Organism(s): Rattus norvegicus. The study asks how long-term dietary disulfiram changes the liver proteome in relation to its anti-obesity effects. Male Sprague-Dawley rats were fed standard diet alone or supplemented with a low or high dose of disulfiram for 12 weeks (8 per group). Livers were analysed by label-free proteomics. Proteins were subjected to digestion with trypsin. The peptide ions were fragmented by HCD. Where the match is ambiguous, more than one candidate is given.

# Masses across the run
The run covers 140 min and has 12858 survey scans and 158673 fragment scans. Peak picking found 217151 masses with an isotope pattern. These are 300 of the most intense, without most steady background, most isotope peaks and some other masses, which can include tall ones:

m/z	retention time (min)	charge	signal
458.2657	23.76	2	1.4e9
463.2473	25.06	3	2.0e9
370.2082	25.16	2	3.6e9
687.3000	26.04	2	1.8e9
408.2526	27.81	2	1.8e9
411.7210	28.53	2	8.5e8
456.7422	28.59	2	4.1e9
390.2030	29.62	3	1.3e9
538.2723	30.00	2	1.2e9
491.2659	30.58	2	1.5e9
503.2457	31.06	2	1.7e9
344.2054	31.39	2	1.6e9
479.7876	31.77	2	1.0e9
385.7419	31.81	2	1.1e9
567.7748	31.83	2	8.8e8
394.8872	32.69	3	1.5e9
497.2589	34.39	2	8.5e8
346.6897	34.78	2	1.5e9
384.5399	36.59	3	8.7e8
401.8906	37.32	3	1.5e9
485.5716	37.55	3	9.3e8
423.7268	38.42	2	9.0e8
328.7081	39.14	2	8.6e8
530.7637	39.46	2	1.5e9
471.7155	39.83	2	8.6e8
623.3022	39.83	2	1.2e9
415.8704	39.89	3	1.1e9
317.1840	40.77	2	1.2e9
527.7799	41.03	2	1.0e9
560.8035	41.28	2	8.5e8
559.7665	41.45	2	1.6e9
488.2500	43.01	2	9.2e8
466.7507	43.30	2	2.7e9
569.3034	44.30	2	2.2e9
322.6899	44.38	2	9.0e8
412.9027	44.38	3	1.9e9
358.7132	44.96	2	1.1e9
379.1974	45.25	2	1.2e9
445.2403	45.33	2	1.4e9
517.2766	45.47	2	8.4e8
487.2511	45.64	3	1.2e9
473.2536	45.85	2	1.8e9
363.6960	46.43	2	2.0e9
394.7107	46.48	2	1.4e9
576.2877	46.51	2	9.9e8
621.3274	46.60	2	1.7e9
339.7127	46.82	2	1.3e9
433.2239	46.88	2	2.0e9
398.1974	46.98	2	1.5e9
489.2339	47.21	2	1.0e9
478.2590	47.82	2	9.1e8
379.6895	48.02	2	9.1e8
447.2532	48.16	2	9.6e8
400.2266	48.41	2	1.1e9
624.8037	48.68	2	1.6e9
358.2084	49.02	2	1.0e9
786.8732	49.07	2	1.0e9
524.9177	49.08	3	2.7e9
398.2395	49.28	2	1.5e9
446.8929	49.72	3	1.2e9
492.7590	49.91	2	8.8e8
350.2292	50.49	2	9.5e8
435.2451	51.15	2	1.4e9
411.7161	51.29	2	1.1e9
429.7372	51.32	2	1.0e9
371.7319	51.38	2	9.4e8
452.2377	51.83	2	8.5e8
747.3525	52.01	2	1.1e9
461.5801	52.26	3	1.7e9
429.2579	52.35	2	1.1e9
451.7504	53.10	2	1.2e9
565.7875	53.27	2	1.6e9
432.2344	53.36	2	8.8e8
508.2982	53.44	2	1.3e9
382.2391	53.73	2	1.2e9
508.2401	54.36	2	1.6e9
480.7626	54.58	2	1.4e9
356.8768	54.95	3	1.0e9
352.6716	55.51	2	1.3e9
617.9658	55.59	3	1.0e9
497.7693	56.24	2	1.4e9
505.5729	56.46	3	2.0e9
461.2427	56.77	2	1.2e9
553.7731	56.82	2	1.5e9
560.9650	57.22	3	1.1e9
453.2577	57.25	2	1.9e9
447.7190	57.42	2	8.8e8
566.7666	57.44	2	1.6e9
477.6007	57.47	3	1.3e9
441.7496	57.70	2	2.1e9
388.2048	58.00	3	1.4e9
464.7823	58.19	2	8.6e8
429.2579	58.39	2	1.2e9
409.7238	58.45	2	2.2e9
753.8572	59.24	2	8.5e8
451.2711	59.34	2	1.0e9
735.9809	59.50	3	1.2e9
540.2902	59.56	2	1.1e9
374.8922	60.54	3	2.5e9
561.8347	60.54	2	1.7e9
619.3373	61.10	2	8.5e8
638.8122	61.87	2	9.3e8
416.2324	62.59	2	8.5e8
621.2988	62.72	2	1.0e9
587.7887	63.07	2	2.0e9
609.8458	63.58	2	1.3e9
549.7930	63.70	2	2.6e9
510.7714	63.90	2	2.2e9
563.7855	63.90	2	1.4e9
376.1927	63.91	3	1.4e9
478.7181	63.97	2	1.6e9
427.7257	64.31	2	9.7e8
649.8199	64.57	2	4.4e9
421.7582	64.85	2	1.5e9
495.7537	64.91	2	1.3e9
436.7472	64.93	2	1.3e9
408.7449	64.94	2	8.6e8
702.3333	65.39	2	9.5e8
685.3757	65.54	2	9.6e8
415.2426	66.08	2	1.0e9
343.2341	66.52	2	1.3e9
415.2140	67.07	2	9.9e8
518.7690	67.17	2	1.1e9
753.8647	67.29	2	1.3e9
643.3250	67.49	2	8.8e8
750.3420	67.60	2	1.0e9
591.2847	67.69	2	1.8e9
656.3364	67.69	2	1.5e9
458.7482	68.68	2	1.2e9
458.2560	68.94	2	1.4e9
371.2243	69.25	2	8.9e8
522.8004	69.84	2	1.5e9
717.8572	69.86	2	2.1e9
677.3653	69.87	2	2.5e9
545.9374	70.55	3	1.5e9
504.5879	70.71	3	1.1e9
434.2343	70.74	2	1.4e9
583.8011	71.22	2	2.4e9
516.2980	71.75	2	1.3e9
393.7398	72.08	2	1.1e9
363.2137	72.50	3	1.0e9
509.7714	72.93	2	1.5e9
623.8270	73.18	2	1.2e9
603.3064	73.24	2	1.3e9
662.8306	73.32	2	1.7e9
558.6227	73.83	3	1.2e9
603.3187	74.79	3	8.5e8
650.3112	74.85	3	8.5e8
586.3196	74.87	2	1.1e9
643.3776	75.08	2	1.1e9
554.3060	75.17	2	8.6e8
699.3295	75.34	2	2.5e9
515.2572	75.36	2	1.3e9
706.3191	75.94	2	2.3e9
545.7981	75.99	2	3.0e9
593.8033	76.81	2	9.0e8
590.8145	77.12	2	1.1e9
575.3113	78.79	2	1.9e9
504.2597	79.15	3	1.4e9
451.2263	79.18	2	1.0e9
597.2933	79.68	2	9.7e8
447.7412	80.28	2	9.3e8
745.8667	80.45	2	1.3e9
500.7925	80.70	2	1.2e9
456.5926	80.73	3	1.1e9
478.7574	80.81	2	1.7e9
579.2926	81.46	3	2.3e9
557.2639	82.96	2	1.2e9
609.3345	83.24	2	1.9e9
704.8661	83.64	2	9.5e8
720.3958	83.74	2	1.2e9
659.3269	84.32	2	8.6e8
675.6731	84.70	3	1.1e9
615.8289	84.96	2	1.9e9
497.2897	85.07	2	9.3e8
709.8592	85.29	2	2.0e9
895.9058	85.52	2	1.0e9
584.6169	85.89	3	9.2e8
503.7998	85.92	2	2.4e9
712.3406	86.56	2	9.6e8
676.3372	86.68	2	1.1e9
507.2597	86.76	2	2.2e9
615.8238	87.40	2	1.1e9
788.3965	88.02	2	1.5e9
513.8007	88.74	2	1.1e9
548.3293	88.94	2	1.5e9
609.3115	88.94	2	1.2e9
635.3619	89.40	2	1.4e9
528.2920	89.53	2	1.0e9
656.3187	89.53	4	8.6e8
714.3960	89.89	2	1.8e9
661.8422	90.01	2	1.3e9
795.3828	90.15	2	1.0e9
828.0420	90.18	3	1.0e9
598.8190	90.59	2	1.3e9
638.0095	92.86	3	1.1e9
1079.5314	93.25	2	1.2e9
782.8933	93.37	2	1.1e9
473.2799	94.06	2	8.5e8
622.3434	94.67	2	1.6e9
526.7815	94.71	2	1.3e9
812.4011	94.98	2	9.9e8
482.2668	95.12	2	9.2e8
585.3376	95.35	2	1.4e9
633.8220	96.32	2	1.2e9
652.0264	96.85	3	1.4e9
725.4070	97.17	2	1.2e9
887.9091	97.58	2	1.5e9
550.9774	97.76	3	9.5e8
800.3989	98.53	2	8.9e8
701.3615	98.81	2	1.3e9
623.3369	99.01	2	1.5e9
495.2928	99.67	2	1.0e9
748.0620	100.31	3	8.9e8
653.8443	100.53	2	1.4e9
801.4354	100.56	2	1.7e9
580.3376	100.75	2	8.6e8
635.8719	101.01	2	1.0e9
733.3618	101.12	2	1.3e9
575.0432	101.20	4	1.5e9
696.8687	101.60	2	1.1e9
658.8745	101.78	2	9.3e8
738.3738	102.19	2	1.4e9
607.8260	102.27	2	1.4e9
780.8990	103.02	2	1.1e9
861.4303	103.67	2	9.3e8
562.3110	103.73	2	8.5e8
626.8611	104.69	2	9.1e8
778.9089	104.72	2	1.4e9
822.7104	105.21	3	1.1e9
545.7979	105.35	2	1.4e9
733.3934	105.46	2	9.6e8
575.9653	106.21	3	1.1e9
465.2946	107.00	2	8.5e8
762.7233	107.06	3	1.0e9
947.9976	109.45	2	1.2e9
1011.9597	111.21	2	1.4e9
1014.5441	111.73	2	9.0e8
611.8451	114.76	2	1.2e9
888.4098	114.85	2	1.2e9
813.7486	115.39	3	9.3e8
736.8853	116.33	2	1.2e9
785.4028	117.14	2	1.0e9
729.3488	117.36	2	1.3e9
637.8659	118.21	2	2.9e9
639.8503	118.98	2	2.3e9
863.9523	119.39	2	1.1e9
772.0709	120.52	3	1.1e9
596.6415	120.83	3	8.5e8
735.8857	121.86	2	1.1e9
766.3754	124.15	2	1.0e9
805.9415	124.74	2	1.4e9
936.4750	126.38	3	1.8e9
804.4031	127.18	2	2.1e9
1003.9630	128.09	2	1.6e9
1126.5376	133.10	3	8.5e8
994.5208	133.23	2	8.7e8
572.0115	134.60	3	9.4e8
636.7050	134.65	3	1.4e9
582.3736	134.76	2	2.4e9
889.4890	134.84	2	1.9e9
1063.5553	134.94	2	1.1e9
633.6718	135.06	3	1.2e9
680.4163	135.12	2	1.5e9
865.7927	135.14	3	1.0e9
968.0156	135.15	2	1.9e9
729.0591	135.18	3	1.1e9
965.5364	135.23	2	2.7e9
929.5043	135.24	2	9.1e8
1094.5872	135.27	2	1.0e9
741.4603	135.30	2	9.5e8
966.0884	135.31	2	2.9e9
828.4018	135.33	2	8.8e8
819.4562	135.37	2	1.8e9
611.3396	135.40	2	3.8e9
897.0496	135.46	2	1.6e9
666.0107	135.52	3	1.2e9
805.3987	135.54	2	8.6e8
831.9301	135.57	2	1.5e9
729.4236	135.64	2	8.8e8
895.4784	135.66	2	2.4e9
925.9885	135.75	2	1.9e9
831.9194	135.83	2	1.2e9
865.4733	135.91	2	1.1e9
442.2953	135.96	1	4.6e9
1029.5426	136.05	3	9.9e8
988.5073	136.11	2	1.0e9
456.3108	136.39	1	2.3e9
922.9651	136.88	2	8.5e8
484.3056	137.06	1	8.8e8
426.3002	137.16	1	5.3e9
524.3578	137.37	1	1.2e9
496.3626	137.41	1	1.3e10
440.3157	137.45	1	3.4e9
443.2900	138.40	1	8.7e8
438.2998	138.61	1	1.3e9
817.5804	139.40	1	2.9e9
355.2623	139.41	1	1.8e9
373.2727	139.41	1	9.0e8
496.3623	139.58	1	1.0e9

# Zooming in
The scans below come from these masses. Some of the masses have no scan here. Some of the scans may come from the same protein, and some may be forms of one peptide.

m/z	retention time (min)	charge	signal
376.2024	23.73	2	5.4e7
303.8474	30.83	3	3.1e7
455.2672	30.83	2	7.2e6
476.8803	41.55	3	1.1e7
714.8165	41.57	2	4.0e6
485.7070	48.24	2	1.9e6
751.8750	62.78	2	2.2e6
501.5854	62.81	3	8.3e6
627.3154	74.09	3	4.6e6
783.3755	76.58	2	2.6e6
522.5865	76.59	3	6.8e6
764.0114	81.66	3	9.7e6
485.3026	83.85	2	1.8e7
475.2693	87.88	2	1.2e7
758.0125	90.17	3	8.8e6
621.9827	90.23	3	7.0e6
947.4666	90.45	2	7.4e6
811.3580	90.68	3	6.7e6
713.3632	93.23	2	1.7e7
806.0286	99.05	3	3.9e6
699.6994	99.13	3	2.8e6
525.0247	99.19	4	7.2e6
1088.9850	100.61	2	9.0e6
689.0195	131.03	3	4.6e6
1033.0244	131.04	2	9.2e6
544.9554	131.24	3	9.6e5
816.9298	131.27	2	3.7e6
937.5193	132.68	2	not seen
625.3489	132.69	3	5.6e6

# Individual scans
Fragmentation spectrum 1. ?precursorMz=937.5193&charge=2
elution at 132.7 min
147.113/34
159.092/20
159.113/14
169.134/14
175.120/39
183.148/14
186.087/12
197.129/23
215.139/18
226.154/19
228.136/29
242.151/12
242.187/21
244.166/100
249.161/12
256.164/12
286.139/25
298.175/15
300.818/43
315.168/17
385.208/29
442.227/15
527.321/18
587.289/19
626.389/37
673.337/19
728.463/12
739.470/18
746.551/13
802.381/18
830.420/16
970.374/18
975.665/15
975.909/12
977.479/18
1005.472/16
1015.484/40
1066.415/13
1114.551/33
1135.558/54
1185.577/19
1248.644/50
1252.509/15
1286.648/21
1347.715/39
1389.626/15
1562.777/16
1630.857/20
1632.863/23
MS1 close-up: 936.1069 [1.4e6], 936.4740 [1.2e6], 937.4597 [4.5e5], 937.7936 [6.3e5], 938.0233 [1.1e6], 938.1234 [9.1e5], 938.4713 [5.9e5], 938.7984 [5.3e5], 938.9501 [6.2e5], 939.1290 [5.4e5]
Match: LKADVVISAFGSVLDDPK
Certainty: 0.90
Ions assigned: [(244.166, "y2+"), (1135.558, "y11+"), (1248.644, "y12+"), (1347.715, "y13+"), (626.389, "b6+"), (147.113, "y1+"), (385.208, "int. ADVV"), (286.139, "int. ADV"), (1632.863, "y16+"), (242.187, "b2+"), (1630.857, "b16+"), (226.154, "y2-H2O+"), (739.470, "b7+"), (977.479, "y9+"), (527.321, "b5+"), (315.168, "int. KAD"), (830.420, "y8+")]
Likely interfering peptide: NPDGDDDQLIQVTITAVNVENAGQQR, 3+, precursor 937.46. Ions: y1+ 175.120, y6+ 673.337, y7+ 802.381, b9+ 970.374, y9+ 1015.484, y12+ 1286.648

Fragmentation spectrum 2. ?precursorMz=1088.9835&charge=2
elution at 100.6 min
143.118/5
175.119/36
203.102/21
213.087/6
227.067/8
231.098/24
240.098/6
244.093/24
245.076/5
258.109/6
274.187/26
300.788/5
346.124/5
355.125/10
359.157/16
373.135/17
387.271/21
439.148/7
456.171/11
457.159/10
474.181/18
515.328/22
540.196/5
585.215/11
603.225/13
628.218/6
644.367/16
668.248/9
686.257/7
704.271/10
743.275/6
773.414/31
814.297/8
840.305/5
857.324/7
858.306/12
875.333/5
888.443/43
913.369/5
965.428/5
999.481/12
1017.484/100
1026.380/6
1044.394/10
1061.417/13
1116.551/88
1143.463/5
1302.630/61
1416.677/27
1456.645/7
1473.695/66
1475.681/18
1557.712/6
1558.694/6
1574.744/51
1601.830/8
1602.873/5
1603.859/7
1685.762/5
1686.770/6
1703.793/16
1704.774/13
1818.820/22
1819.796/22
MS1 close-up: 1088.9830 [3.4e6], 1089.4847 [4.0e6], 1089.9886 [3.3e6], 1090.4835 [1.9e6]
Match: TEQDETGNWVEDEEQIVR
Certainty: 0.99
Ions assigned: [(1017.484, "y8+"), (1116.551, "y9+"), (1473.695, "y12+"), (1302.630, "y10+"), (1574.744, "y13+"), (888.443, "y7+"), (175.119, "y1+"), (773.414, "y6+"), (1416.677, "y11+"), (274.187, "y2+"), (244.093, "int. QD"), (231.098, "b2+"), (515.328, "y4+"), (1818.820, "y15+"), (203.102, "a2+"), (387.271, "y3+"), (474.181, "b4+"), (373.135, "int. EQD"), (644.367, "y5+"), (1703.793, "y14+"), (359.157, "b3+"), (1061.417, "b9+"), (603.225, "b5+"), (999.481, "y8-H2O+"), (858.306, "b8-NH3+"), (456.171, "b4-H2O+"), (585.215, "b5-H2O+"), (1044.394, "b9-NH3+"), (355.125, "int. EQD-H2O"), (457.159, "b4-NH3+"), (704.271, "b6+"), (227.067, "int. DE-H2O"), (686.257, "b6-H2O+"), (857.324, "b8-H2O+"), (258.109, "int. EQ"), (1557.712, "y13-NH3+"), (1686.770, "y14-NH3+"), (213.087, "b2-H2O+"), (240.098, "int. EQ-H2O"), (346.124, "int. DET"), (245.076, "int. DE"), (1143.463, "b10-NH3+"), (875.333, "b8+"), (1685.762, "y14-H2O+"), (965.428, "y16-NH3++")]

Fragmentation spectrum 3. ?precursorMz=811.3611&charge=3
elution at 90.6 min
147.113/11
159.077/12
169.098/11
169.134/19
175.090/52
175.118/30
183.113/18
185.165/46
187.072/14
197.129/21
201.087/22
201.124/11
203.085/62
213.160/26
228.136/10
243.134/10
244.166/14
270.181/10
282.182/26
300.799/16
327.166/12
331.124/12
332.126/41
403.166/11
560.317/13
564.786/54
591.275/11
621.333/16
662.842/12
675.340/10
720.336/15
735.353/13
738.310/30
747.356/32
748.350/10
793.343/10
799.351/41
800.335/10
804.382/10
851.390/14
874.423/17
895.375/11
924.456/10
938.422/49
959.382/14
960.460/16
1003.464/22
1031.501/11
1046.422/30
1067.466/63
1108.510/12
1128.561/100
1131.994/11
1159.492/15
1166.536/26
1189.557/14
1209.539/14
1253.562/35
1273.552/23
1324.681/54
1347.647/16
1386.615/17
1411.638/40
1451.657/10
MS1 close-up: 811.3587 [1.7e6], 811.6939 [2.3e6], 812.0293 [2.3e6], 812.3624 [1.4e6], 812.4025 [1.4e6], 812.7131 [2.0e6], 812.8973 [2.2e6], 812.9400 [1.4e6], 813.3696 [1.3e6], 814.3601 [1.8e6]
Match: MAEASGADALELNLSC(cam)PHGM(ox)GER
Certainty: 0.90
Ions assigned: [(203.085, "b2+"), (175.090, "a2+"), (799.351, "y7+"), (332.126, "b3+"), (175.118, "y1+"), (1046.422, "y9+"), (1273.552, "b13+"), (1386.615, "y12+"), (1159.492, "y10+"), (959.382, "y8+"), (1209.539, "y11-CH4SO+"), (735.353, "y7-CH4SO+"), (331.124, "int. SGAD"), (403.166, "b4+"), (895.375, "y8-CH4SO+"), (1451.657, "y13-CH4SO+")]

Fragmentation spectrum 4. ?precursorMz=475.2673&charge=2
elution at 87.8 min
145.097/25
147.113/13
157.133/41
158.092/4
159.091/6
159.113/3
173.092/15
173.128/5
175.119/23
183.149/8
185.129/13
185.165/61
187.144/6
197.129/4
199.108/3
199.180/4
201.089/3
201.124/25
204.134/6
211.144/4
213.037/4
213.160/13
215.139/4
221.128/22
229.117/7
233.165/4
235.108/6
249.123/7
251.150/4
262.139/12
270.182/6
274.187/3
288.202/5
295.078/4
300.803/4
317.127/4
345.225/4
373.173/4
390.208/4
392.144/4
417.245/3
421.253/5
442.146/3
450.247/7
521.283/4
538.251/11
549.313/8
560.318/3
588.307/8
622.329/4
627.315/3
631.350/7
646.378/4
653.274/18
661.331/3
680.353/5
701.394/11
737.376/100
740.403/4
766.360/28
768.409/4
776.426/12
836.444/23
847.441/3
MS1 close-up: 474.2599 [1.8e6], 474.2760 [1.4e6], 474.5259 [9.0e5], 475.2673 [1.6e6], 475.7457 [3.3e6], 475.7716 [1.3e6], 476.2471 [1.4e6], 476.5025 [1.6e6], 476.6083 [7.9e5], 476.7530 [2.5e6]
Match: IVGMQFVR
Certainty: 0.99
Ions assigned: [(737.376, "y6+"), (185.165, "a2+"), (836.444, "y7+"), (175.119, "y1+"), (213.160, "b2+"), (549.313, "y4+"), (270.182, "b3+"), (680.353, "y5+"), (421.253, "y3+"), (317.127, "int. GMQ"), (158.092, "y1-NH3+"), (274.187, "y2+")]

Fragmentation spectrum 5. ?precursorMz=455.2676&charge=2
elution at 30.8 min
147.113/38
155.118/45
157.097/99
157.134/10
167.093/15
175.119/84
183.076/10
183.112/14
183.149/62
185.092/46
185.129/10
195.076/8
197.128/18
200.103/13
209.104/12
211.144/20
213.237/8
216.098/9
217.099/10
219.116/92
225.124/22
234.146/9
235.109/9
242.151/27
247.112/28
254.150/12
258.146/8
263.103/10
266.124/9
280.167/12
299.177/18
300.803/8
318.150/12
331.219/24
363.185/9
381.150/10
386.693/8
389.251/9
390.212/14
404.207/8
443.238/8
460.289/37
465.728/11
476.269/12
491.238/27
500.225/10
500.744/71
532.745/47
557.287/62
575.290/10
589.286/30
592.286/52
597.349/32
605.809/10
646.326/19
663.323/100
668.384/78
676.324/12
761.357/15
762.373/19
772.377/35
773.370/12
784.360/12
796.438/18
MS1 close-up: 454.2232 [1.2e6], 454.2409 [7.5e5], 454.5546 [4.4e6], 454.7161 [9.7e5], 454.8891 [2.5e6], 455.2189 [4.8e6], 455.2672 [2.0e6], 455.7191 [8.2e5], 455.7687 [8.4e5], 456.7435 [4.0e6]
Match: IQAHATLR
Certainty: 0.99
Ions assigned: [(175.119, "y1+"), (668.384, "y6+"), (460.289, "y4+"), (597.349, "y5+"), (242.151, "b2+"), (225.124, "b2-NH3+"), (299.177, "y5++"), (796.438, "y7+"), (390.212, "y7-NH3++"), (389.251, "y3+")]
Likely interfering peptide: M(ox)VATGVC(cam)R, 2+, precursor 455.22. Ions: b2+ 247.112, b3+ 318.150, y4+ 491.238, b6+ 575.290, y5+ 592.286, y6+ 663.323

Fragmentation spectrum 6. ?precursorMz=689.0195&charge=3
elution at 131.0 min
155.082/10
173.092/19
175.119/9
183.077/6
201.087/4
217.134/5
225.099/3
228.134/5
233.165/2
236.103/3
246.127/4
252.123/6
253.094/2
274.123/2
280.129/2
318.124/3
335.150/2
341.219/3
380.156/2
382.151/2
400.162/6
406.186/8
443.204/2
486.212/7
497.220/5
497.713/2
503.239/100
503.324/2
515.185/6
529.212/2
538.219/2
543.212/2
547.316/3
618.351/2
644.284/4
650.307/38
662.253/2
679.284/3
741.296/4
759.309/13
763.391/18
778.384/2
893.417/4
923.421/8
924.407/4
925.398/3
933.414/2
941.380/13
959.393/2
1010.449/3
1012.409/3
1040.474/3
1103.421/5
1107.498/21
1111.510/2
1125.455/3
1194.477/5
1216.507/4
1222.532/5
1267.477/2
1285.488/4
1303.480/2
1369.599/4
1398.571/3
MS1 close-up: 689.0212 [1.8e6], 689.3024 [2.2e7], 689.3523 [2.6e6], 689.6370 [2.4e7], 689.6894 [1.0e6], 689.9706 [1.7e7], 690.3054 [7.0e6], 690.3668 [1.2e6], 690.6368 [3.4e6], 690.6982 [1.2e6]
Match: GAVIVLGAGDTAFDC(cam)ATSALR
Certainty: 0.90
Ions assigned: [(175.119, "y1+"), (228.134, "b3+"), (893.417, "y8+"), (547.316, "y5+"), (1040.474, "y9+"), (341.219, "b4+"), (778.384, "y7+"), (1111.510, "y10+"), (618.351, "y6+")]

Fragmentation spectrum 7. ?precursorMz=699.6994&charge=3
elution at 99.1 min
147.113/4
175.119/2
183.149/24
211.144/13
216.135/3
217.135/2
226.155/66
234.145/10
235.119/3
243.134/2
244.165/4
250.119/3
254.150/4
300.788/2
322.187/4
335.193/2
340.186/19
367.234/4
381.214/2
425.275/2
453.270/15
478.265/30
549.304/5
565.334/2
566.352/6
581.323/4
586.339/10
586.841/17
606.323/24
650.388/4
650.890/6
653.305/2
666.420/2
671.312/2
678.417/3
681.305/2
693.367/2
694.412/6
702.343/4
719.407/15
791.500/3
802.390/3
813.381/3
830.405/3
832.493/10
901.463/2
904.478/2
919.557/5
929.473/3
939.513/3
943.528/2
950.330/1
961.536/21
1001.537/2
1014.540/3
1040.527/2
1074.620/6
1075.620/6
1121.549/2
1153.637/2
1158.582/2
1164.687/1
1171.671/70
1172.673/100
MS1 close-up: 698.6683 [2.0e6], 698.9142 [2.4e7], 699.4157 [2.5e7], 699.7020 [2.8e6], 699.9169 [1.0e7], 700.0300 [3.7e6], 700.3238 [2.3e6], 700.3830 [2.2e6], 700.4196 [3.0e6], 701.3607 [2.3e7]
Match: KDHIFQGLTQVQGFYTSK
Certainty: 0.90
Ions assigned: [(234.145, "y2+"), (147.113, "y1+"), (702.343, "y6+"), (830.405, "y7+"), (216.135, "a2+"), (929.473, "y8+"), (939.513, "b8+"), (813.381, "y7-NH3+"), (335.193, "y3+"), (1158.582, "y10+")]

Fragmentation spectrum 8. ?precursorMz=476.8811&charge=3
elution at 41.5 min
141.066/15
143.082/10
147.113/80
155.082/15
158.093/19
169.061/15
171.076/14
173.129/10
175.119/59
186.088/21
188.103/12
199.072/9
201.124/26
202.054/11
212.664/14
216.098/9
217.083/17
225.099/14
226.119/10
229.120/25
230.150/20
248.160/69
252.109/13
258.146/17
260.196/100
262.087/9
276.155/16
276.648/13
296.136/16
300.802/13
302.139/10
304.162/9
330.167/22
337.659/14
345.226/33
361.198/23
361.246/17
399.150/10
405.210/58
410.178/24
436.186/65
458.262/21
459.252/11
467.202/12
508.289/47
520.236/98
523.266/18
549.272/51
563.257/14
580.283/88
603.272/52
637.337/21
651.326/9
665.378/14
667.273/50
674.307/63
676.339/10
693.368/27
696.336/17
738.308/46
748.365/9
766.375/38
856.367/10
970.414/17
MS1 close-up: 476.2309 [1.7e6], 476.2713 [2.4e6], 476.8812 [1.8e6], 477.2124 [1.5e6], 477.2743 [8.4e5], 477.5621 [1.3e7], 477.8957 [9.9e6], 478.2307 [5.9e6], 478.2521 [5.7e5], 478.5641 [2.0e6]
Match: NTDKNC(cam)FIC(cam)EK
Certainty: 0.99
Ions assigned: [(147.113, "y1+"), (436.186, "y3+"), (549.272, "y4+"), (970.414, "y7+"), (258.146, "y2-H2O+"), (696.336, "y5+"), (276.155, "y2+"), (188.103, "a2+"), (856.367, "y6+"), (216.098, "b2+"), (199.072, "b2-NH3+")]
Likely interfering peptide: ASHNIGIAM(ox)DTER, 3+, precursor 477.56. Ions: y1+ 175.119, b3+ 296.136, y2+ 304.162, y3+ 405.210, b4+ 410.178, y4+ 520.236, b5+ 523.266, b6+ 580.283, y5+ 667.273, b7+ 693.368, y6+ 738.308

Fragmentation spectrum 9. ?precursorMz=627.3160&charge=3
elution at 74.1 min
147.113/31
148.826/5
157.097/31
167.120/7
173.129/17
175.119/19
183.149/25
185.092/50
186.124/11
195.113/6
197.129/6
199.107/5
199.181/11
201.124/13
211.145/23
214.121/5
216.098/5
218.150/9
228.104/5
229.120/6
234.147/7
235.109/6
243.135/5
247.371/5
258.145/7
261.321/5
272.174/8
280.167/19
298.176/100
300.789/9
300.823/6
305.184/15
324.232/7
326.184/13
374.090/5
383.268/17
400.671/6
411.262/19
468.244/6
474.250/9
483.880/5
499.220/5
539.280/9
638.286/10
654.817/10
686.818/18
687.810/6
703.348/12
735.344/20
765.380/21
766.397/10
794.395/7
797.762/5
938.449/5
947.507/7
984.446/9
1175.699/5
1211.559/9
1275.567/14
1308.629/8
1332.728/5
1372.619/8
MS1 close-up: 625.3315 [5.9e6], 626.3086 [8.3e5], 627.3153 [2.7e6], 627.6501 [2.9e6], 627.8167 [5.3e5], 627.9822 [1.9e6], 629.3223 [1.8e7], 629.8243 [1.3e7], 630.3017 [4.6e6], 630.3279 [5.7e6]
Match: SPLLPPPEHM(ox)PEAYSAK
Certainty: 0.99
Ions assigned: [(298.176, "b3+"), (185.092, "b2+"), (157.097, "a2+"), (147.113, "y1+"), (183.149, "int. PL-CO"), (211.145, "int. PL"), (765.380, "y7+"), (735.344, "y13++"), (411.262, "b4+"), (280.167, "b3-H2O+"), (686.818, "y12++"), (383.268, "a4+"), (305.184, "y3+"), (1275.567, "y11+"), (201.124, "y2-NH3+"), (654.817, "y12-CH4SO++"), (638.286, "y11++"), (539.280, "y5+"), (218.150, "y2+"), (1372.619, "y12+"), (1308.629, "y12-CH4SO+"), (195.113, "int. PP"), (235.109, "int. AY"), (468.244, "y4+")]

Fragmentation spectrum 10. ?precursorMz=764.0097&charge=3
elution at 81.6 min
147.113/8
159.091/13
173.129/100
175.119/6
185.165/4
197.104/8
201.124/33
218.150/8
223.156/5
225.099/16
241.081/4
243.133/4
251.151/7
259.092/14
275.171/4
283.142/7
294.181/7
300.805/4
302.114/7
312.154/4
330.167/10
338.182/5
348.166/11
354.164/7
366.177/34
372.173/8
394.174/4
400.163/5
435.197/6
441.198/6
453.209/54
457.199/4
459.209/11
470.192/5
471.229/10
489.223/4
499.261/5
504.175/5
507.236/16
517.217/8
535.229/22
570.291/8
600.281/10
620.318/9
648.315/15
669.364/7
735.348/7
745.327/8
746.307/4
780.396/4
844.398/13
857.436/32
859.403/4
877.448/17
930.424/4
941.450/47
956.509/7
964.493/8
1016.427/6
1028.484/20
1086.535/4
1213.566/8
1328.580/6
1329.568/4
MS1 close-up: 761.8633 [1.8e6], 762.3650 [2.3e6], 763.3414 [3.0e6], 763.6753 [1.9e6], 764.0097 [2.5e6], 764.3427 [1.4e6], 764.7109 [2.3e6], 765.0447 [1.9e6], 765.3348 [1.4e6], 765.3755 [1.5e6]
Match: SIEELSDWDGQSPPTM(ox)SHQK isolated at M+2
Certainty: 0.95
Ions assigned: [(173.129, "a2+"), (941.450, "y8+"), (201.124, "b2+"), (1028.484, "y9+"), (877.448, "y8-CH4SO+"), (225.099, "int. SH"), (259.092, "int. EE"), (844.398, "y7+"), (159.091, "imm. W"), (459.209, "b4+"), (471.229, "y8++"), (330.167, "b3+"), (1213.566, "y11+"), (147.113, "y1+"), (197.104, "int. SH-CO"), (302.114, "int. DW"), (441.198, "b4-H2O+"), (1328.580, "y12+"), (499.261, "y4+"), (504.175, "int. SDWD"), (243.133, "int. IE"), (275.171, "y2+"), (241.081, "int. EE-H2O"), (780.396, "y7-CH4SO+"), (312.154, "b3-H2O+"), (1329.568, "b12-H2O+")]

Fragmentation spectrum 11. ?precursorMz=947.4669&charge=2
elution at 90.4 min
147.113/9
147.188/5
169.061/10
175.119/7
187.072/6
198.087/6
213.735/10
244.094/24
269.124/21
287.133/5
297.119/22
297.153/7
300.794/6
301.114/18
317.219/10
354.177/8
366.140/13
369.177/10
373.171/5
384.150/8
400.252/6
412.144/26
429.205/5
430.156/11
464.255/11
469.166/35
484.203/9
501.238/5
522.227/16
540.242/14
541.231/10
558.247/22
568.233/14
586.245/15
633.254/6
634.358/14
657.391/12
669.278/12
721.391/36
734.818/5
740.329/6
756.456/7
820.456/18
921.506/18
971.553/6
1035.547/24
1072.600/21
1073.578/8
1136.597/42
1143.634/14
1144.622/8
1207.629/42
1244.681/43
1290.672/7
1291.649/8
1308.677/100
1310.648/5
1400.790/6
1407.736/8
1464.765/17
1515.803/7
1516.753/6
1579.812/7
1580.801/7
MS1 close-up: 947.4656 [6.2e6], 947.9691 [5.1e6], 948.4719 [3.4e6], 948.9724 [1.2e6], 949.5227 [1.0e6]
Match: EGGADGVTATNTVSGLM(ox)GLK
Certainty: 0.99
Ions assigned: [(1308.677, "y13+"), (1244.681, "y13-CH4SO+"), (1207.629, "y12+"), (1136.597, "y11+"), (721.391, "y7+"), (469.166, "b6-H2O+"), (412.144, "b5-H2O+"), (244.094, "b3+"), (1035.547, "y10+"), (297.119, "b4-H2O+"), (558.247, "a7+"), (269.124, "int. ATN-H2O"), (1072.600, "y11-CH4SO+"), (921.506, "y9+"), (820.456, "y8+"), (301.114, "int. GGAD"), (1464.765, "y15+"), (586.245, "b7+"), (568.233, "b7-H2O+"), (1143.634, "y12-CH4SO+"), (634.358, "y6+"), (669.278, "b8-H2O+"), (657.391, "y7-CH4SO+"), (464.255, "y4+"), (430.156, "b5+"), (169.061, "b2-H2O+"), (317.219, "y3+"), (147.113, "y1+"), (1407.736, "y14+"), (1291.649, "y13-NH3+"), (1290.672, "y13-H2O+"), (1579.812, "y16+"), (756.456, "y8-CH4SO+"), (1515.803, "y16-CH4SO+"), (187.072, "b2+"), (971.553, "y10-CH4SO+"), (740.329, "b9-H2O+"), (400.252, "y4-CH4SO+"), (287.133, "int. ATN"), (373.171, "int. DGVT")]

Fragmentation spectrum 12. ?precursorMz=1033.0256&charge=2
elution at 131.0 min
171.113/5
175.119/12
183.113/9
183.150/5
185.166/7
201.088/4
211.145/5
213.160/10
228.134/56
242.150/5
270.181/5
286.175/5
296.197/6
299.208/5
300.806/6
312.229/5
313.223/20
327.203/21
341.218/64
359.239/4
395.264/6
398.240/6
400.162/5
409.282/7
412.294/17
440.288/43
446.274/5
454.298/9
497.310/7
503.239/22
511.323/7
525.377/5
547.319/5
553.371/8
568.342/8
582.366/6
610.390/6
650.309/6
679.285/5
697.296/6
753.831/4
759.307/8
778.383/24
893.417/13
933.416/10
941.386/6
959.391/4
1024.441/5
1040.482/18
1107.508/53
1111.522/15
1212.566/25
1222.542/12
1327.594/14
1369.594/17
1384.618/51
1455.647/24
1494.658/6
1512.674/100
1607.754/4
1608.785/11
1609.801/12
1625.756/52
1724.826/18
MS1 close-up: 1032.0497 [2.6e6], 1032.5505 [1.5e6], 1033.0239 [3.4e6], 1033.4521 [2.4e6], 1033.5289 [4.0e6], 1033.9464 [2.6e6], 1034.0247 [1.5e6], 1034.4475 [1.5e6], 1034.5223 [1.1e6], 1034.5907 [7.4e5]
Same neutral mass as scan 6, in a different charge state and at about the same time. Recurring here: scan 6's b3+, b4+, y1+, y5+, y7+, y8+, y9+ and y10+.
Match: GAVIVLGAGDTAFDC(cam)ATSALR
Certainty: 0.99
Ions assigned: [(1512.674, "y15+"), (341.218, "b4+"), (228.134, "b3+"), (1625.756, "y16+"), (1384.618, "y13+"), (440.288, "b5+"), (1212.566, "y11+"), (1455.647, "y14+"), (778.383, "y7+"), (313.223, "a4+"), (1040.482, "y9+"), (1724.826, "y17+"), (412.294, "a5+"), (1111.522, "y10+"), (1327.594, "y12+"), (893.417, "y8+"), (175.119, "y1+"), (213.160, "int. VI"), (553.371, "b6+"), (185.166, "int. VI-CO"), (1494.658, "y15-H2O+"), (610.390, "b7+"), (242.150, "int. LGA"), (525.377, "a6+"), (312.229, "int. VIV"), (446.274, "y4+"), (270.181, "int. VLG"), (547.319, "y5+"), (171.113, "int. AV"), (359.239, "y3+"), (1607.754, "y16-H2O+")]

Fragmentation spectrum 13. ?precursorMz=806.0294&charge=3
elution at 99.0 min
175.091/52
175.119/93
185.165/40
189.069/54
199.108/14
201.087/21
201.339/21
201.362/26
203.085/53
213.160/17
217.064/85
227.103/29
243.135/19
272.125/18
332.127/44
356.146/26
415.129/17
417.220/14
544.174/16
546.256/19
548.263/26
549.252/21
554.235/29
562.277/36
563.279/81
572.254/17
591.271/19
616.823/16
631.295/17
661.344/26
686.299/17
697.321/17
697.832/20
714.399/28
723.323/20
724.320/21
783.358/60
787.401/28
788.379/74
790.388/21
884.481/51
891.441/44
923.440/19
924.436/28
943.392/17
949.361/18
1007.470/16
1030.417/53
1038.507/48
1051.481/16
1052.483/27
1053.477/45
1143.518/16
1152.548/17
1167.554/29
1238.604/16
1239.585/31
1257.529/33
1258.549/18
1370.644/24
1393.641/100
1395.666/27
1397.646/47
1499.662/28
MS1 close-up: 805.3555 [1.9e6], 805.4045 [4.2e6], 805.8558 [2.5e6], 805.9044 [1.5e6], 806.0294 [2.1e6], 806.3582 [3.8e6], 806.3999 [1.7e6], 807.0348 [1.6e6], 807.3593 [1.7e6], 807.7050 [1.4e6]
Compared with scan 3, the neutral mass is about 16.00 Da lighter. The peaks in common include that scan's b2+, b3+ and y1+. Shifted by that mass: that scan's y7+ to 783.358, y8+ to 943.392, y9+ to 1030.417, y10+ to 1143.518, y12+ to 1370.644.
Match: MAEASGADALELNLSC(cam)PHGMGER
Certainty: 0.99
Ions assigned: [(175.119, "y1+"), (783.358, "y7+"), (1030.417, "y9+"), (203.085, "b2+"), (175.091, "a2+"), (332.127, "b3+"), (1257.529, "y11+"), (1499.662, "y13+"), (1370.644, "y12+"), (549.252, "y5+"), (272.125, "int. AEA"), (943.392, "y8+"), (686.299, "y6+"), (572.254, "y10++"), (1143.518, "y10+"), (1007.470, "y19++")]

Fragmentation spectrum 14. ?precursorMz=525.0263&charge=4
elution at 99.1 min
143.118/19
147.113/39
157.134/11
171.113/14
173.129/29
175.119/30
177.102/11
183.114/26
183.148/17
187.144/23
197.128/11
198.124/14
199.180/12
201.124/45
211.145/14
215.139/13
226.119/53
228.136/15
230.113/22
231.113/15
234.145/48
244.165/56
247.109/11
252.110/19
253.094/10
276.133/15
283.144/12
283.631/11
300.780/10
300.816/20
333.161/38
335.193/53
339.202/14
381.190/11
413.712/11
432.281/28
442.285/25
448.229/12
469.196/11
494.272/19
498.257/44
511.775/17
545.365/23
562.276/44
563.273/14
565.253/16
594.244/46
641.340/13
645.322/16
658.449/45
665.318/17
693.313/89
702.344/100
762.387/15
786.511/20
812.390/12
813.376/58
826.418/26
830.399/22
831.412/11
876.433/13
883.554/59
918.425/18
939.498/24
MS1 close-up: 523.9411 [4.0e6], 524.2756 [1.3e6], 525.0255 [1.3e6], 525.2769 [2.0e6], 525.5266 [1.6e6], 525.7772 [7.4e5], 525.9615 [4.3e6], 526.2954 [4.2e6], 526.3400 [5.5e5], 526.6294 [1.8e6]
The same neutral mass as scan 7, in a different charge state and at about the same time. Recurring here: that scan's b8+, y1+, y2+, y3+, y6+ and y7+.
Match: KDHIFQGLTQVQGFYTSK
Certainty: 0.99
Ions assigned: [(702.344, "y6+"), (813.376, "y7-NH3+"), (335.193, "y3+"), (226.119, "b2-H2O+"), (234.145, "y2+"), (498.257, "y4+"), (147.113, "y1+"), (826.418, "b7+"), (939.498, "b8+"), (830.399, "y7+"), (494.272, "b4+"), (511.775, "b9-H2O++"), (645.322, "y5+"), (641.340, "b5+"), (812.390, "y7-H2O+"), (413.712, "b7++"), (381.190, "b3+")]
Likely interfering peptide: AGPHC(cam)AVPQLIATLK, 3+, precursor 525.96. Ions: y4+ 432.281, y5+ 545.365, b6+ 594.244, y6+ 658.449, b7+ 693.313, y7+ 786.511, y8+ 883.554, b9+ 918.425

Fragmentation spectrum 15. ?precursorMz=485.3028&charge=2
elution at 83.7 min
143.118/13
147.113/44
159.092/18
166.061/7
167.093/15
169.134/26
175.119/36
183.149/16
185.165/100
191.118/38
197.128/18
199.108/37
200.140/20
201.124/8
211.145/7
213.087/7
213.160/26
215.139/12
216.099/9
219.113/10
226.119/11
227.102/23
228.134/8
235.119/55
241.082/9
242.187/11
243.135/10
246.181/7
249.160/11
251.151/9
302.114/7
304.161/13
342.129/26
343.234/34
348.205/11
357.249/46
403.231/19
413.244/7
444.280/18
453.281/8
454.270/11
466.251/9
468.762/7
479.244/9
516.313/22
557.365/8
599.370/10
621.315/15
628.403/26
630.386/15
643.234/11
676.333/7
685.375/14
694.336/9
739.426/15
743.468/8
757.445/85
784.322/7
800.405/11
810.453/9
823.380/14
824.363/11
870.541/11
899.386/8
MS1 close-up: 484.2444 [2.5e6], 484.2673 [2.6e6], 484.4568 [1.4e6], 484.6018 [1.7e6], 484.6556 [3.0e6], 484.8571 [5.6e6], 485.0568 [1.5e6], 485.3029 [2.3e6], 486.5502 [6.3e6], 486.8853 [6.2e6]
Match: VIEALSPIK
Certainty: 0.99
Ions assigned: [(185.165, "a2+"), (757.445, "y7+"), (357.249, "y3+"), (147.113, "y1+"), (628.403, "y6+"), (213.160, "b2+"), (444.280, "y4+"), (242.187, "y2-H2O+"), (557.365, "y5+"), (413.244, "b4+")]

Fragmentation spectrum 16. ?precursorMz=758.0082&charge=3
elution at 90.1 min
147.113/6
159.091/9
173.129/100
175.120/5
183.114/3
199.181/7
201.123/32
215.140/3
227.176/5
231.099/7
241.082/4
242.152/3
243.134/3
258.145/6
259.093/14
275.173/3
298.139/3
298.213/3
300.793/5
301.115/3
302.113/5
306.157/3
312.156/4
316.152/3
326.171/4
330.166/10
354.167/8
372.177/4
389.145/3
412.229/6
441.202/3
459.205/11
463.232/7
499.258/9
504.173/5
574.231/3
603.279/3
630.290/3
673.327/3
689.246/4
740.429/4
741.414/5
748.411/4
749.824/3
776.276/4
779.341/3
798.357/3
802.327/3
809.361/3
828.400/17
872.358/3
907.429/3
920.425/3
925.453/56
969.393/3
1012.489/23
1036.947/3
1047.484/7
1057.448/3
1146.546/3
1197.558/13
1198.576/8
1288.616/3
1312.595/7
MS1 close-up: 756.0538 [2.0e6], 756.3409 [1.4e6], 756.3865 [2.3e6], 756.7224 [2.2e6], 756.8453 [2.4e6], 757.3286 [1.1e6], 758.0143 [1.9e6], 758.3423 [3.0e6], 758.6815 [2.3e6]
Match: SIEELSDWDGQSPPTMSHQK
Certainty: 0.99
Ions assigned: [(173.129, "a2+"), (925.453, "y8+"), (201.123, "b2+"), (1012.489, "y9+"), (828.400, "y7+"), (259.093, "int. EE"), (1197.558, "y11+"), (459.205, "b4+"), (330.166, "b3+"), (159.091, "imm. W"), (499.258, "y4+"), (354.167, "int. IEE-H2O"), (1312.595, "y12+"), (463.232, "y8++"), (231.099, "int. EE-CO"), (412.229, "y3+"), (147.113, "y1+"), (258.145, "y2-NH3+"), (302.113, "int. DW"), (504.173, "int. SDWD"), (312.156, "b3-H2O+"), (241.082, "int. EE-H2O"), (372.177, "int. IEE"), (215.140, "int. IE-CO"), (441.202, "b4-H2O+"), (183.114, "b2-H2O+"), (316.152, "int. LSD"), (243.134, "int. IE"), (275.173, "y2+"), (298.139, "int. LSD-H2O"), (1057.448, "b9-H2O+"), (301.115, "int. DGQ"), (798.357, "y14-H2O++"), (389.145, "int. SDW")]

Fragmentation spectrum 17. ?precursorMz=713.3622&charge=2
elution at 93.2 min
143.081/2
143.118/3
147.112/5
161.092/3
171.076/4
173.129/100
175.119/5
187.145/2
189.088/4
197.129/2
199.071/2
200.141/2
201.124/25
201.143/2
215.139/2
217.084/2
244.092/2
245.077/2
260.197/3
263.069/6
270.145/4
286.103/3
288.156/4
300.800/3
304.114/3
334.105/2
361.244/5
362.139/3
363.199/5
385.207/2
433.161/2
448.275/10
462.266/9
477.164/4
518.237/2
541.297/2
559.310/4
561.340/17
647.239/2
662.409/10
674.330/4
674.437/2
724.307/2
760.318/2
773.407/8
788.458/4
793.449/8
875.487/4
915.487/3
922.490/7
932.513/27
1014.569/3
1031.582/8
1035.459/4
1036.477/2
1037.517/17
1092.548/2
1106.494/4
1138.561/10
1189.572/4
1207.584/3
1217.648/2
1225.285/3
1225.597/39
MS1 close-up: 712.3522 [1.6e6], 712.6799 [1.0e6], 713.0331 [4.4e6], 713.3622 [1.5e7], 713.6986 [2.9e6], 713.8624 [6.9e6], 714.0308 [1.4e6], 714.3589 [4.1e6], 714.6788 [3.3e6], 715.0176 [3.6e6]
Match: SISTDEMTLSTLK
Certainty: 0.99
Ions assigned: [(173.129, "a2+"), (1225.597, "y11+"), (201.124, "b2+"), (1037.517, "y9+"), (1138.561, "y10+"), (662.409, "y6+"), (448.275, "y4+"), (793.449, "y7+"), (922.490, "y8+"), (147.112, "y1+"), (361.244, "y3+"), (171.076, "int. ST-H2O"), (477.164, "int. TDEM"), (288.156, "b3+"), (189.088, "int. ST"), (270.145, "b3-H2O+"), (1207.584, "y11-H2O+"), (161.092, "int. ST-CO"), (260.197, "y2+"), (286.103, "int. STD-H2O"), (362.139, "int. EMT"), (304.114, "int. STD"), (245.077, "int. DE"), (197.129, "int. TL-H2O"), (215.139, "int. TL"), (187.145, "int. TL-CO")]

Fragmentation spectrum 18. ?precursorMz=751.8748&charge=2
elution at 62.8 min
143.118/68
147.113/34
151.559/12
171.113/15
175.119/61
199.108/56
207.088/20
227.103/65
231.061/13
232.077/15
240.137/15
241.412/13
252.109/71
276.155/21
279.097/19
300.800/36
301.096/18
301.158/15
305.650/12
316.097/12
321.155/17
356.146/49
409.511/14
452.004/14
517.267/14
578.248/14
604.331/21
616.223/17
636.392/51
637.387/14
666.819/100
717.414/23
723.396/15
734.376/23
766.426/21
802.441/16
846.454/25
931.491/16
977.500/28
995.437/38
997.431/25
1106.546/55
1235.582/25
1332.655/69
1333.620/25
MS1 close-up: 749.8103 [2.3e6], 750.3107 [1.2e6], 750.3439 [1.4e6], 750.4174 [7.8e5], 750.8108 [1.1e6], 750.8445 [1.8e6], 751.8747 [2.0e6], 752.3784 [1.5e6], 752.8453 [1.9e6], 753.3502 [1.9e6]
Match: AVPEEMELAKEEK
Certainty: 0.99
Ions assigned: [(666.819, "y11++"), (143.118, "a2+"), (1106.546, "y9+"), (356.146, "int. PEE"), (147.113, "y1+"), (977.500, "y8+"), (1235.582, "y10+"), (846.454, "y7+"), (717.414, "y6+"), (604.331, "y5+"), (276.155, "y2+"), (171.113, "b2+")]

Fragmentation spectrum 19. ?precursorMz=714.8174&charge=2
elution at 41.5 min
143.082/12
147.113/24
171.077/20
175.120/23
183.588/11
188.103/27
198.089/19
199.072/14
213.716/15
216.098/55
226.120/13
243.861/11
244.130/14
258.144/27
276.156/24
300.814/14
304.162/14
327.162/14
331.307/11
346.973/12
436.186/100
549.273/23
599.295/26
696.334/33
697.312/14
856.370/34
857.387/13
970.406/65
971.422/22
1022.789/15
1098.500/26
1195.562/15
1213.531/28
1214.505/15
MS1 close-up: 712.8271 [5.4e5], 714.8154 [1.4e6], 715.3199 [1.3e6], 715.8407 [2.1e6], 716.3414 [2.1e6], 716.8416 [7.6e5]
The same neutral mass as scan 8, in a different charge state and at about the same time. Shared peaks include that scan's b2+, y1+, y2+, y3+, y4+, y5+, y6+ and y7+.
Match: NTDKNC(cam)FIC(cam)EK
Certainty: 0.99
Ions assigned: [(436.186, "y3+"), (970.406, "y7+"), (216.098, "b2+"), (856.370, "y6+"), (696.334, "y5+"), (1213.531, "y9+"), (188.103, "a2+"), (258.144, "y2-H2O+"), (1098.500, "y8+"), (276.156, "y2+"), (147.113, "y1+"), (549.273, "y4+"), (198.089, "b2-H2O+"), (244.130, "int. DK"), (199.072, "b2-NH3+")]

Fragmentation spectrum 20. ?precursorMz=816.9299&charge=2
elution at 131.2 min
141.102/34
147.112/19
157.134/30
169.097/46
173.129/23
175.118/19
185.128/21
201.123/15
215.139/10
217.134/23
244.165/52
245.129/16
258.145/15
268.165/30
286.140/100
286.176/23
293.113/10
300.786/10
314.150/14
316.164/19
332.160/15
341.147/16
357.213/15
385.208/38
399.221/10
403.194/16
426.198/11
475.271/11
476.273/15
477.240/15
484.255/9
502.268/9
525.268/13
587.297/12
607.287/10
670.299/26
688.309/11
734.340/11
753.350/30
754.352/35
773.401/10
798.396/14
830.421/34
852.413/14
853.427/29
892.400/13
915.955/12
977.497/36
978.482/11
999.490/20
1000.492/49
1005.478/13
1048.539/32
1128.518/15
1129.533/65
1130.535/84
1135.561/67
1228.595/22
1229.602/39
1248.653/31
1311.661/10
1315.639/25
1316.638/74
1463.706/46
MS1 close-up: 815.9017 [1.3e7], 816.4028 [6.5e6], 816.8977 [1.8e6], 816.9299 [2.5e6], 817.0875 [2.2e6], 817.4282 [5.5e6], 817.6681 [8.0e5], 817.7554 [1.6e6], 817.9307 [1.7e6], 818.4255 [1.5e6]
Relative to scan 1, the neutral mass is about 241.18 Da lighter. The peaks in common include scan 1's y1+, y2+, y8+, y9+, y11+ and y12+. Shifted by that mass: scan 1's b5+ to 286.140 (b3+ here), b6+ to 385.208 (b4+ here).
Match: ADVVISAFGSVLDDPK
Certainty: 0.99
Ions assigned: [(286.140, "b3+"), (1135.561, "y11+"), (244.165, "y2+"), (385.208, "b4+"), (977.497, "y9+"), (830.421, "y8+"), (1048.539, "y10+"), (1248.653, "y12+"), (147.112, "y1+"), (258.145, "a3+"), (357.213, "a4+"), (587.297, "y5+"), (773.401, "y7+")]

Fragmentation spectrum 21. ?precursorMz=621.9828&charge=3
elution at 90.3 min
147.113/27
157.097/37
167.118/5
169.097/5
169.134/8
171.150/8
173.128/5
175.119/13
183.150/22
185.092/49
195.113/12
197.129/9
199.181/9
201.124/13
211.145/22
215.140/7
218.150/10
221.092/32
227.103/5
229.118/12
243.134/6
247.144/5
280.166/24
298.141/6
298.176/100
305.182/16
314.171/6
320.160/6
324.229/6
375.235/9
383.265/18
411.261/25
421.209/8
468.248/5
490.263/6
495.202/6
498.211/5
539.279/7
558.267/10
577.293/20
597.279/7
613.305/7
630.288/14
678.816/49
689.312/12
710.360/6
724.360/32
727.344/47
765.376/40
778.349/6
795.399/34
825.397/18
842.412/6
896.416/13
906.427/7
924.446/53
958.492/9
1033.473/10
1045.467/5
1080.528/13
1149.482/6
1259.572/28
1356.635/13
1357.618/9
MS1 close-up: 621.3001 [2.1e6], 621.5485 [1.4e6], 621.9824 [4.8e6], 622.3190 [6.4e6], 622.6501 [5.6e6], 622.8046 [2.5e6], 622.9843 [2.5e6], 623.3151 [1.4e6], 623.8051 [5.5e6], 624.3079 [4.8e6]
Against scan 9, this peptide measures about 16.00 Da lighter. Recurring here: scan 9's b3+, b4+, y1+, y2+, y3+, y4+, y5+ and y7+. Moved by the same mass, divided by the ion's charge: that scan's y11+ to 1259.572, y11++ to 630.288, y12+ to 1356.635, y12++ to 678.816, y13++ to 727.344.
Match: SPLLPPPEHMPEAYSAK
Certainty: 0.99
Ions assigned: [(298.176, "b3+"), (185.092, "b2+"), (678.816, "y12++"), (727.344, "y13++"), (765.376, "y7+"), (157.097, "a2+"), (1259.572, "y11+"), (147.113, "y1+"), (411.261, "b4+"), (280.166, "b3-H2O+"), (183.150, "int. PL-CO"), (211.145, "int. PL"), (383.265, "a4+"), (305.182, "y3+"), (630.288, "y11++"), (896.416, "y8+"), (201.124, "y2-NH3+"), (1356.635, "y12+"), (689.312, "int. PPPEHM"), (195.113, "int. PP"), (1033.473, "y9+"), (218.150, "y2+"), (558.267, "int. PPPEH"), (421.209, "int. PPPE"), (539.279, "y5+"), (324.229, "int. PLL"), (298.141, "int. PEA"), (495.202, "int. PEHM"), (227.103, "int. PE"), (468.248, "y4+"), (167.118, "int. PP-CO")]

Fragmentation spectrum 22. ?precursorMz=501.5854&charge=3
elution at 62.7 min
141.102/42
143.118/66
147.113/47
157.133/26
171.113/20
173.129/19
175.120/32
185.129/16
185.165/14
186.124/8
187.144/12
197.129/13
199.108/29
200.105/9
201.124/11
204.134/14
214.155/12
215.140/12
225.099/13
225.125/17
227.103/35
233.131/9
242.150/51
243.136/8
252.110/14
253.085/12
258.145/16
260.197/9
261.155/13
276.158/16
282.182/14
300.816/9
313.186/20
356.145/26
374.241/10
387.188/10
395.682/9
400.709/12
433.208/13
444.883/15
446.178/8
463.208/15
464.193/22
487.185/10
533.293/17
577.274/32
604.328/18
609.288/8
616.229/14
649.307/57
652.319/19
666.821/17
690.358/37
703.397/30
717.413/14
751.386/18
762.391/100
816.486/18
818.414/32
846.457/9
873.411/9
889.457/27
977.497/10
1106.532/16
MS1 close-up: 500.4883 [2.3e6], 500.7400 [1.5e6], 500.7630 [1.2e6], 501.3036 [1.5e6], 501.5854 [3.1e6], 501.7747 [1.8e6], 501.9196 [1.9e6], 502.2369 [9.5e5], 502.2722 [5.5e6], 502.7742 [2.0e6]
The same neutral mass as scan 18, in a different charge state and at about the same time. Recurring here: scan 18's y1+, y2+, y5+, y6+, y7+, y8+, y9+ and y11++.
Match: AVPEEMELAKEEK
Certainty: 0.99
Ions assigned: [(143.118, "a2+"), (147.113, "y1+"), (356.145, "int. PEE"), (171.113, "b2+"), (604.328, "y5+"), (533.293, "y4+"), (666.821, "y11++"), (258.145, "y2-H2O+"), (276.158, "y2+"), (1106.532, "y9+"), (444.883, "y11+++"), (616.229, "int. PEEME"), (717.413, "y6+"), (487.185, "int. PEEM"), (977.497, "y8+"), (387.188, "y3-H2O+"), (846.457, "y7+"), (609.288, "y10-H2O++")]

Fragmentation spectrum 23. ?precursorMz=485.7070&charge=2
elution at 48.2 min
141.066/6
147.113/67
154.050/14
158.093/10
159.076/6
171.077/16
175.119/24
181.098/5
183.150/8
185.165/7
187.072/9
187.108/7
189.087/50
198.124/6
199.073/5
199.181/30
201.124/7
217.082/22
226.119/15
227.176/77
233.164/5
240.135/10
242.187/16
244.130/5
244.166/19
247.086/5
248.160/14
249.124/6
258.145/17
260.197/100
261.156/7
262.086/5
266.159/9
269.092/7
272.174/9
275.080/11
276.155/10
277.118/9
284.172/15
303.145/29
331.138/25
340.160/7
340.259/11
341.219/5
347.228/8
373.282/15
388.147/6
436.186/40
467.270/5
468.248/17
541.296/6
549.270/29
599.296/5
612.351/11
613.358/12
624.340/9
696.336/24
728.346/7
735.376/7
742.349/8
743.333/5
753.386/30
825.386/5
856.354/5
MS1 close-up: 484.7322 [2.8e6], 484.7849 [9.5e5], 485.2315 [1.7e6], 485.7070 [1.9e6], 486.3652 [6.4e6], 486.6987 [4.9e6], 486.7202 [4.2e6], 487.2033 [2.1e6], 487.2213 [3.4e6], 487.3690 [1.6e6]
Compared with scan 19, the neutral mass is about 458.22 Da lighter. The peaks in common include that scan's y1+, y2+, y3+, y4+ and y5+.
Match: NC(cam)FIC(cam)EK
Certainty: 0.99
Ions assigned: [(147.113, "y1+"), (436.186, "y3+"), (549.270, "y4+"), (696.336, "y5+"), (258.145, "y2-H2O+"), (275.080, "b2+"), (276.155, "y2+"), (340.160, "y5-NH3++"), (247.086, "a2+")]

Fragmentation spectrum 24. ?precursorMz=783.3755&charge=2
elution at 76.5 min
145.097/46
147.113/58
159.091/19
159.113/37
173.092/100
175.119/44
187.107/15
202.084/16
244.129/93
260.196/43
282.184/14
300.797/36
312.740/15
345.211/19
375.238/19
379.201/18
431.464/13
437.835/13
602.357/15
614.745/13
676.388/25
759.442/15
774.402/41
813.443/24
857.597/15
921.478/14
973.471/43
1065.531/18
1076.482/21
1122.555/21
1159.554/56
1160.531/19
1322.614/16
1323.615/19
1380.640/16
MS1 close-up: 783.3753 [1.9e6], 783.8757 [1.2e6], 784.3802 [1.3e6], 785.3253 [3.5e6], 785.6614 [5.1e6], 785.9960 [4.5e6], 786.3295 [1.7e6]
Match: TAAYWC(cam)HSVTELK
Certainty: 0.99
Ions assigned: [(173.092, "b2+"), (244.129, "b3+"), (147.113, "y1+"), (1159.554, "y9+"), (145.097, "a2+"), (973.471, "y8+"), (260.196, "y2+"), (159.113, "int. SV-CO"), (676.388, "y6+"), (813.443, "y7+"), (159.091, "imm. W"), (1323.615, "y10+ isotope"), (1322.614, "y10+"), (187.107, "int. SV")]

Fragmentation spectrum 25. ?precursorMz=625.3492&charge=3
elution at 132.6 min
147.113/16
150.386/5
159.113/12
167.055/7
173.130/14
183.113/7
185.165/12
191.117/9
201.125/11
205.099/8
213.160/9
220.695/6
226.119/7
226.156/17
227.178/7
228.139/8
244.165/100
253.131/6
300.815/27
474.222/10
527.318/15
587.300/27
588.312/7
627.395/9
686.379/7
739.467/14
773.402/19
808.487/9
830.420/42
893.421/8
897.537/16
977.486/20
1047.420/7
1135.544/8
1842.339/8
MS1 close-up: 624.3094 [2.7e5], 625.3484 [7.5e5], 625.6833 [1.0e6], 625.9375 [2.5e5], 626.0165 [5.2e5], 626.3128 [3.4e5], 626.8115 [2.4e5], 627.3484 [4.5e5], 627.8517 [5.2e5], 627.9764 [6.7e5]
The same neutral mass as scan 1, at another charge and at about the same time. The peaks in common include scan 1's b5+, b7+, y1+, y2+, y8+, y9+ and y11+.
Match: LKADVVISAFGSVLDDPK
Certainty: 0.99
Ions assigned: [(244.165, "y2+"), (830.420, "y8+"), (587.300, "y5+"), (977.486, "y9+"), (773.402, "y7+"), (226.156, "y2-H2O+"), (147.113, "y1+"), (897.537, "b9+"), (527.318, "b5+"), (173.130, "int. IS-CO"), (739.467, "b7+"), (185.165, "int. VI-CO"), (201.125, "int. IS"), (474.222, "y4+"), (213.160, "int. VI"), (808.487, "b8-H2O+"), (1135.544, "y11+"), (686.379, "y6+"), (183.113, "int. IS-H2O")]

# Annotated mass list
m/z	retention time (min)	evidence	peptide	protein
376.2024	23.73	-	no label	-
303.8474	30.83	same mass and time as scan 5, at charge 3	IQAHATLR	Dpyd
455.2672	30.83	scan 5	IQAHATLR	Dpyd
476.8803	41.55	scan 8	NTDKNC(cam)FIC(cam)EK	Dpyd
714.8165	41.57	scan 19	NTDKNC(cam)FIC(cam)EK	Dpyd
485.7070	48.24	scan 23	NC(cam)FIC(cam)EK	Dpyd
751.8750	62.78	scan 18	AVPEEMELAKEEK	Dpyd
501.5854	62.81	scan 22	AVPEEMELAKEEK	Dpyd
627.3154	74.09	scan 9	SPLLPPPEHM(ox)PEAYSAK	Dpyd
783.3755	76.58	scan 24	TAAYWC(cam)HSVTELK	Dpyd
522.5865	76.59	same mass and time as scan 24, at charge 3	TAAYWC(cam)HSVTELK	Dpyd
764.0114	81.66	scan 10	SIEELSDWDGQSPPTM(ox)SHQK isolated at M+2	Dpyd
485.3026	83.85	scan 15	VIEALSPIK	Dpyd
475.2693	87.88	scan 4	IVGMQFVR	Dpyd
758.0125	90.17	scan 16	SIEELSDWDGQSPPTMSHQK	Dpyd
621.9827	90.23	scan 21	SPLLPPPEHMPEAYSAK	Dpyd
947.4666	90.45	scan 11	EGGADGVTATNTVSGLM(ox)GLK	Dpyd
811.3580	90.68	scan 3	MAEASGADALELNLSC(cam)PHGM(ox)GER	Dpyd
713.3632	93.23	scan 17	SISTDEMTLSTLK	Dpyd
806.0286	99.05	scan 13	MAEASGADALELNLSC(cam)PHGMGER	Dpyd
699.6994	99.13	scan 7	KDHIFQGLTQVQGFYTSK	Dpyd
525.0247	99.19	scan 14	KDHIFQGLTQVQGFYTSK	Dpyd
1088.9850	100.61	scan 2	TEQDETGNWVEDEEQIVR	Dpyd
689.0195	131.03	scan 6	GAVIVLGAGDTAFDC(cam)ATSALR	Dpyd
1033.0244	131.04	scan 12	GAVIVLGAGDTAFDC(cam)ATSALR	Dpyd
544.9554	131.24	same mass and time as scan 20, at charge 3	ADVVISAFGSVLDDPK	a variant or close relative of Dpyd
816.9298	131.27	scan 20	ADVVISAFGSVLDDPK	a variant or close relative of Dpyd
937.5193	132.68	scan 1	LKADVVISAFGSVLDDPK	a variant or close relative of Dpyd
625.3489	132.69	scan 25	LKADVVISAFGSVLDDPK	a variant or close relative of Dpyd

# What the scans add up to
- Scans 1, 2, 3, 4, 5, 6, 7, 8, 9, 10, 11, 12, 13, 14, 15, 16, 17, 18, 19, 20, 21, 22, 23, 24 and 25: 17 peptides of Dihydropyrimidine dehydrogenase [NADP(+)] (Dpyd, O89000) or of its close relatives.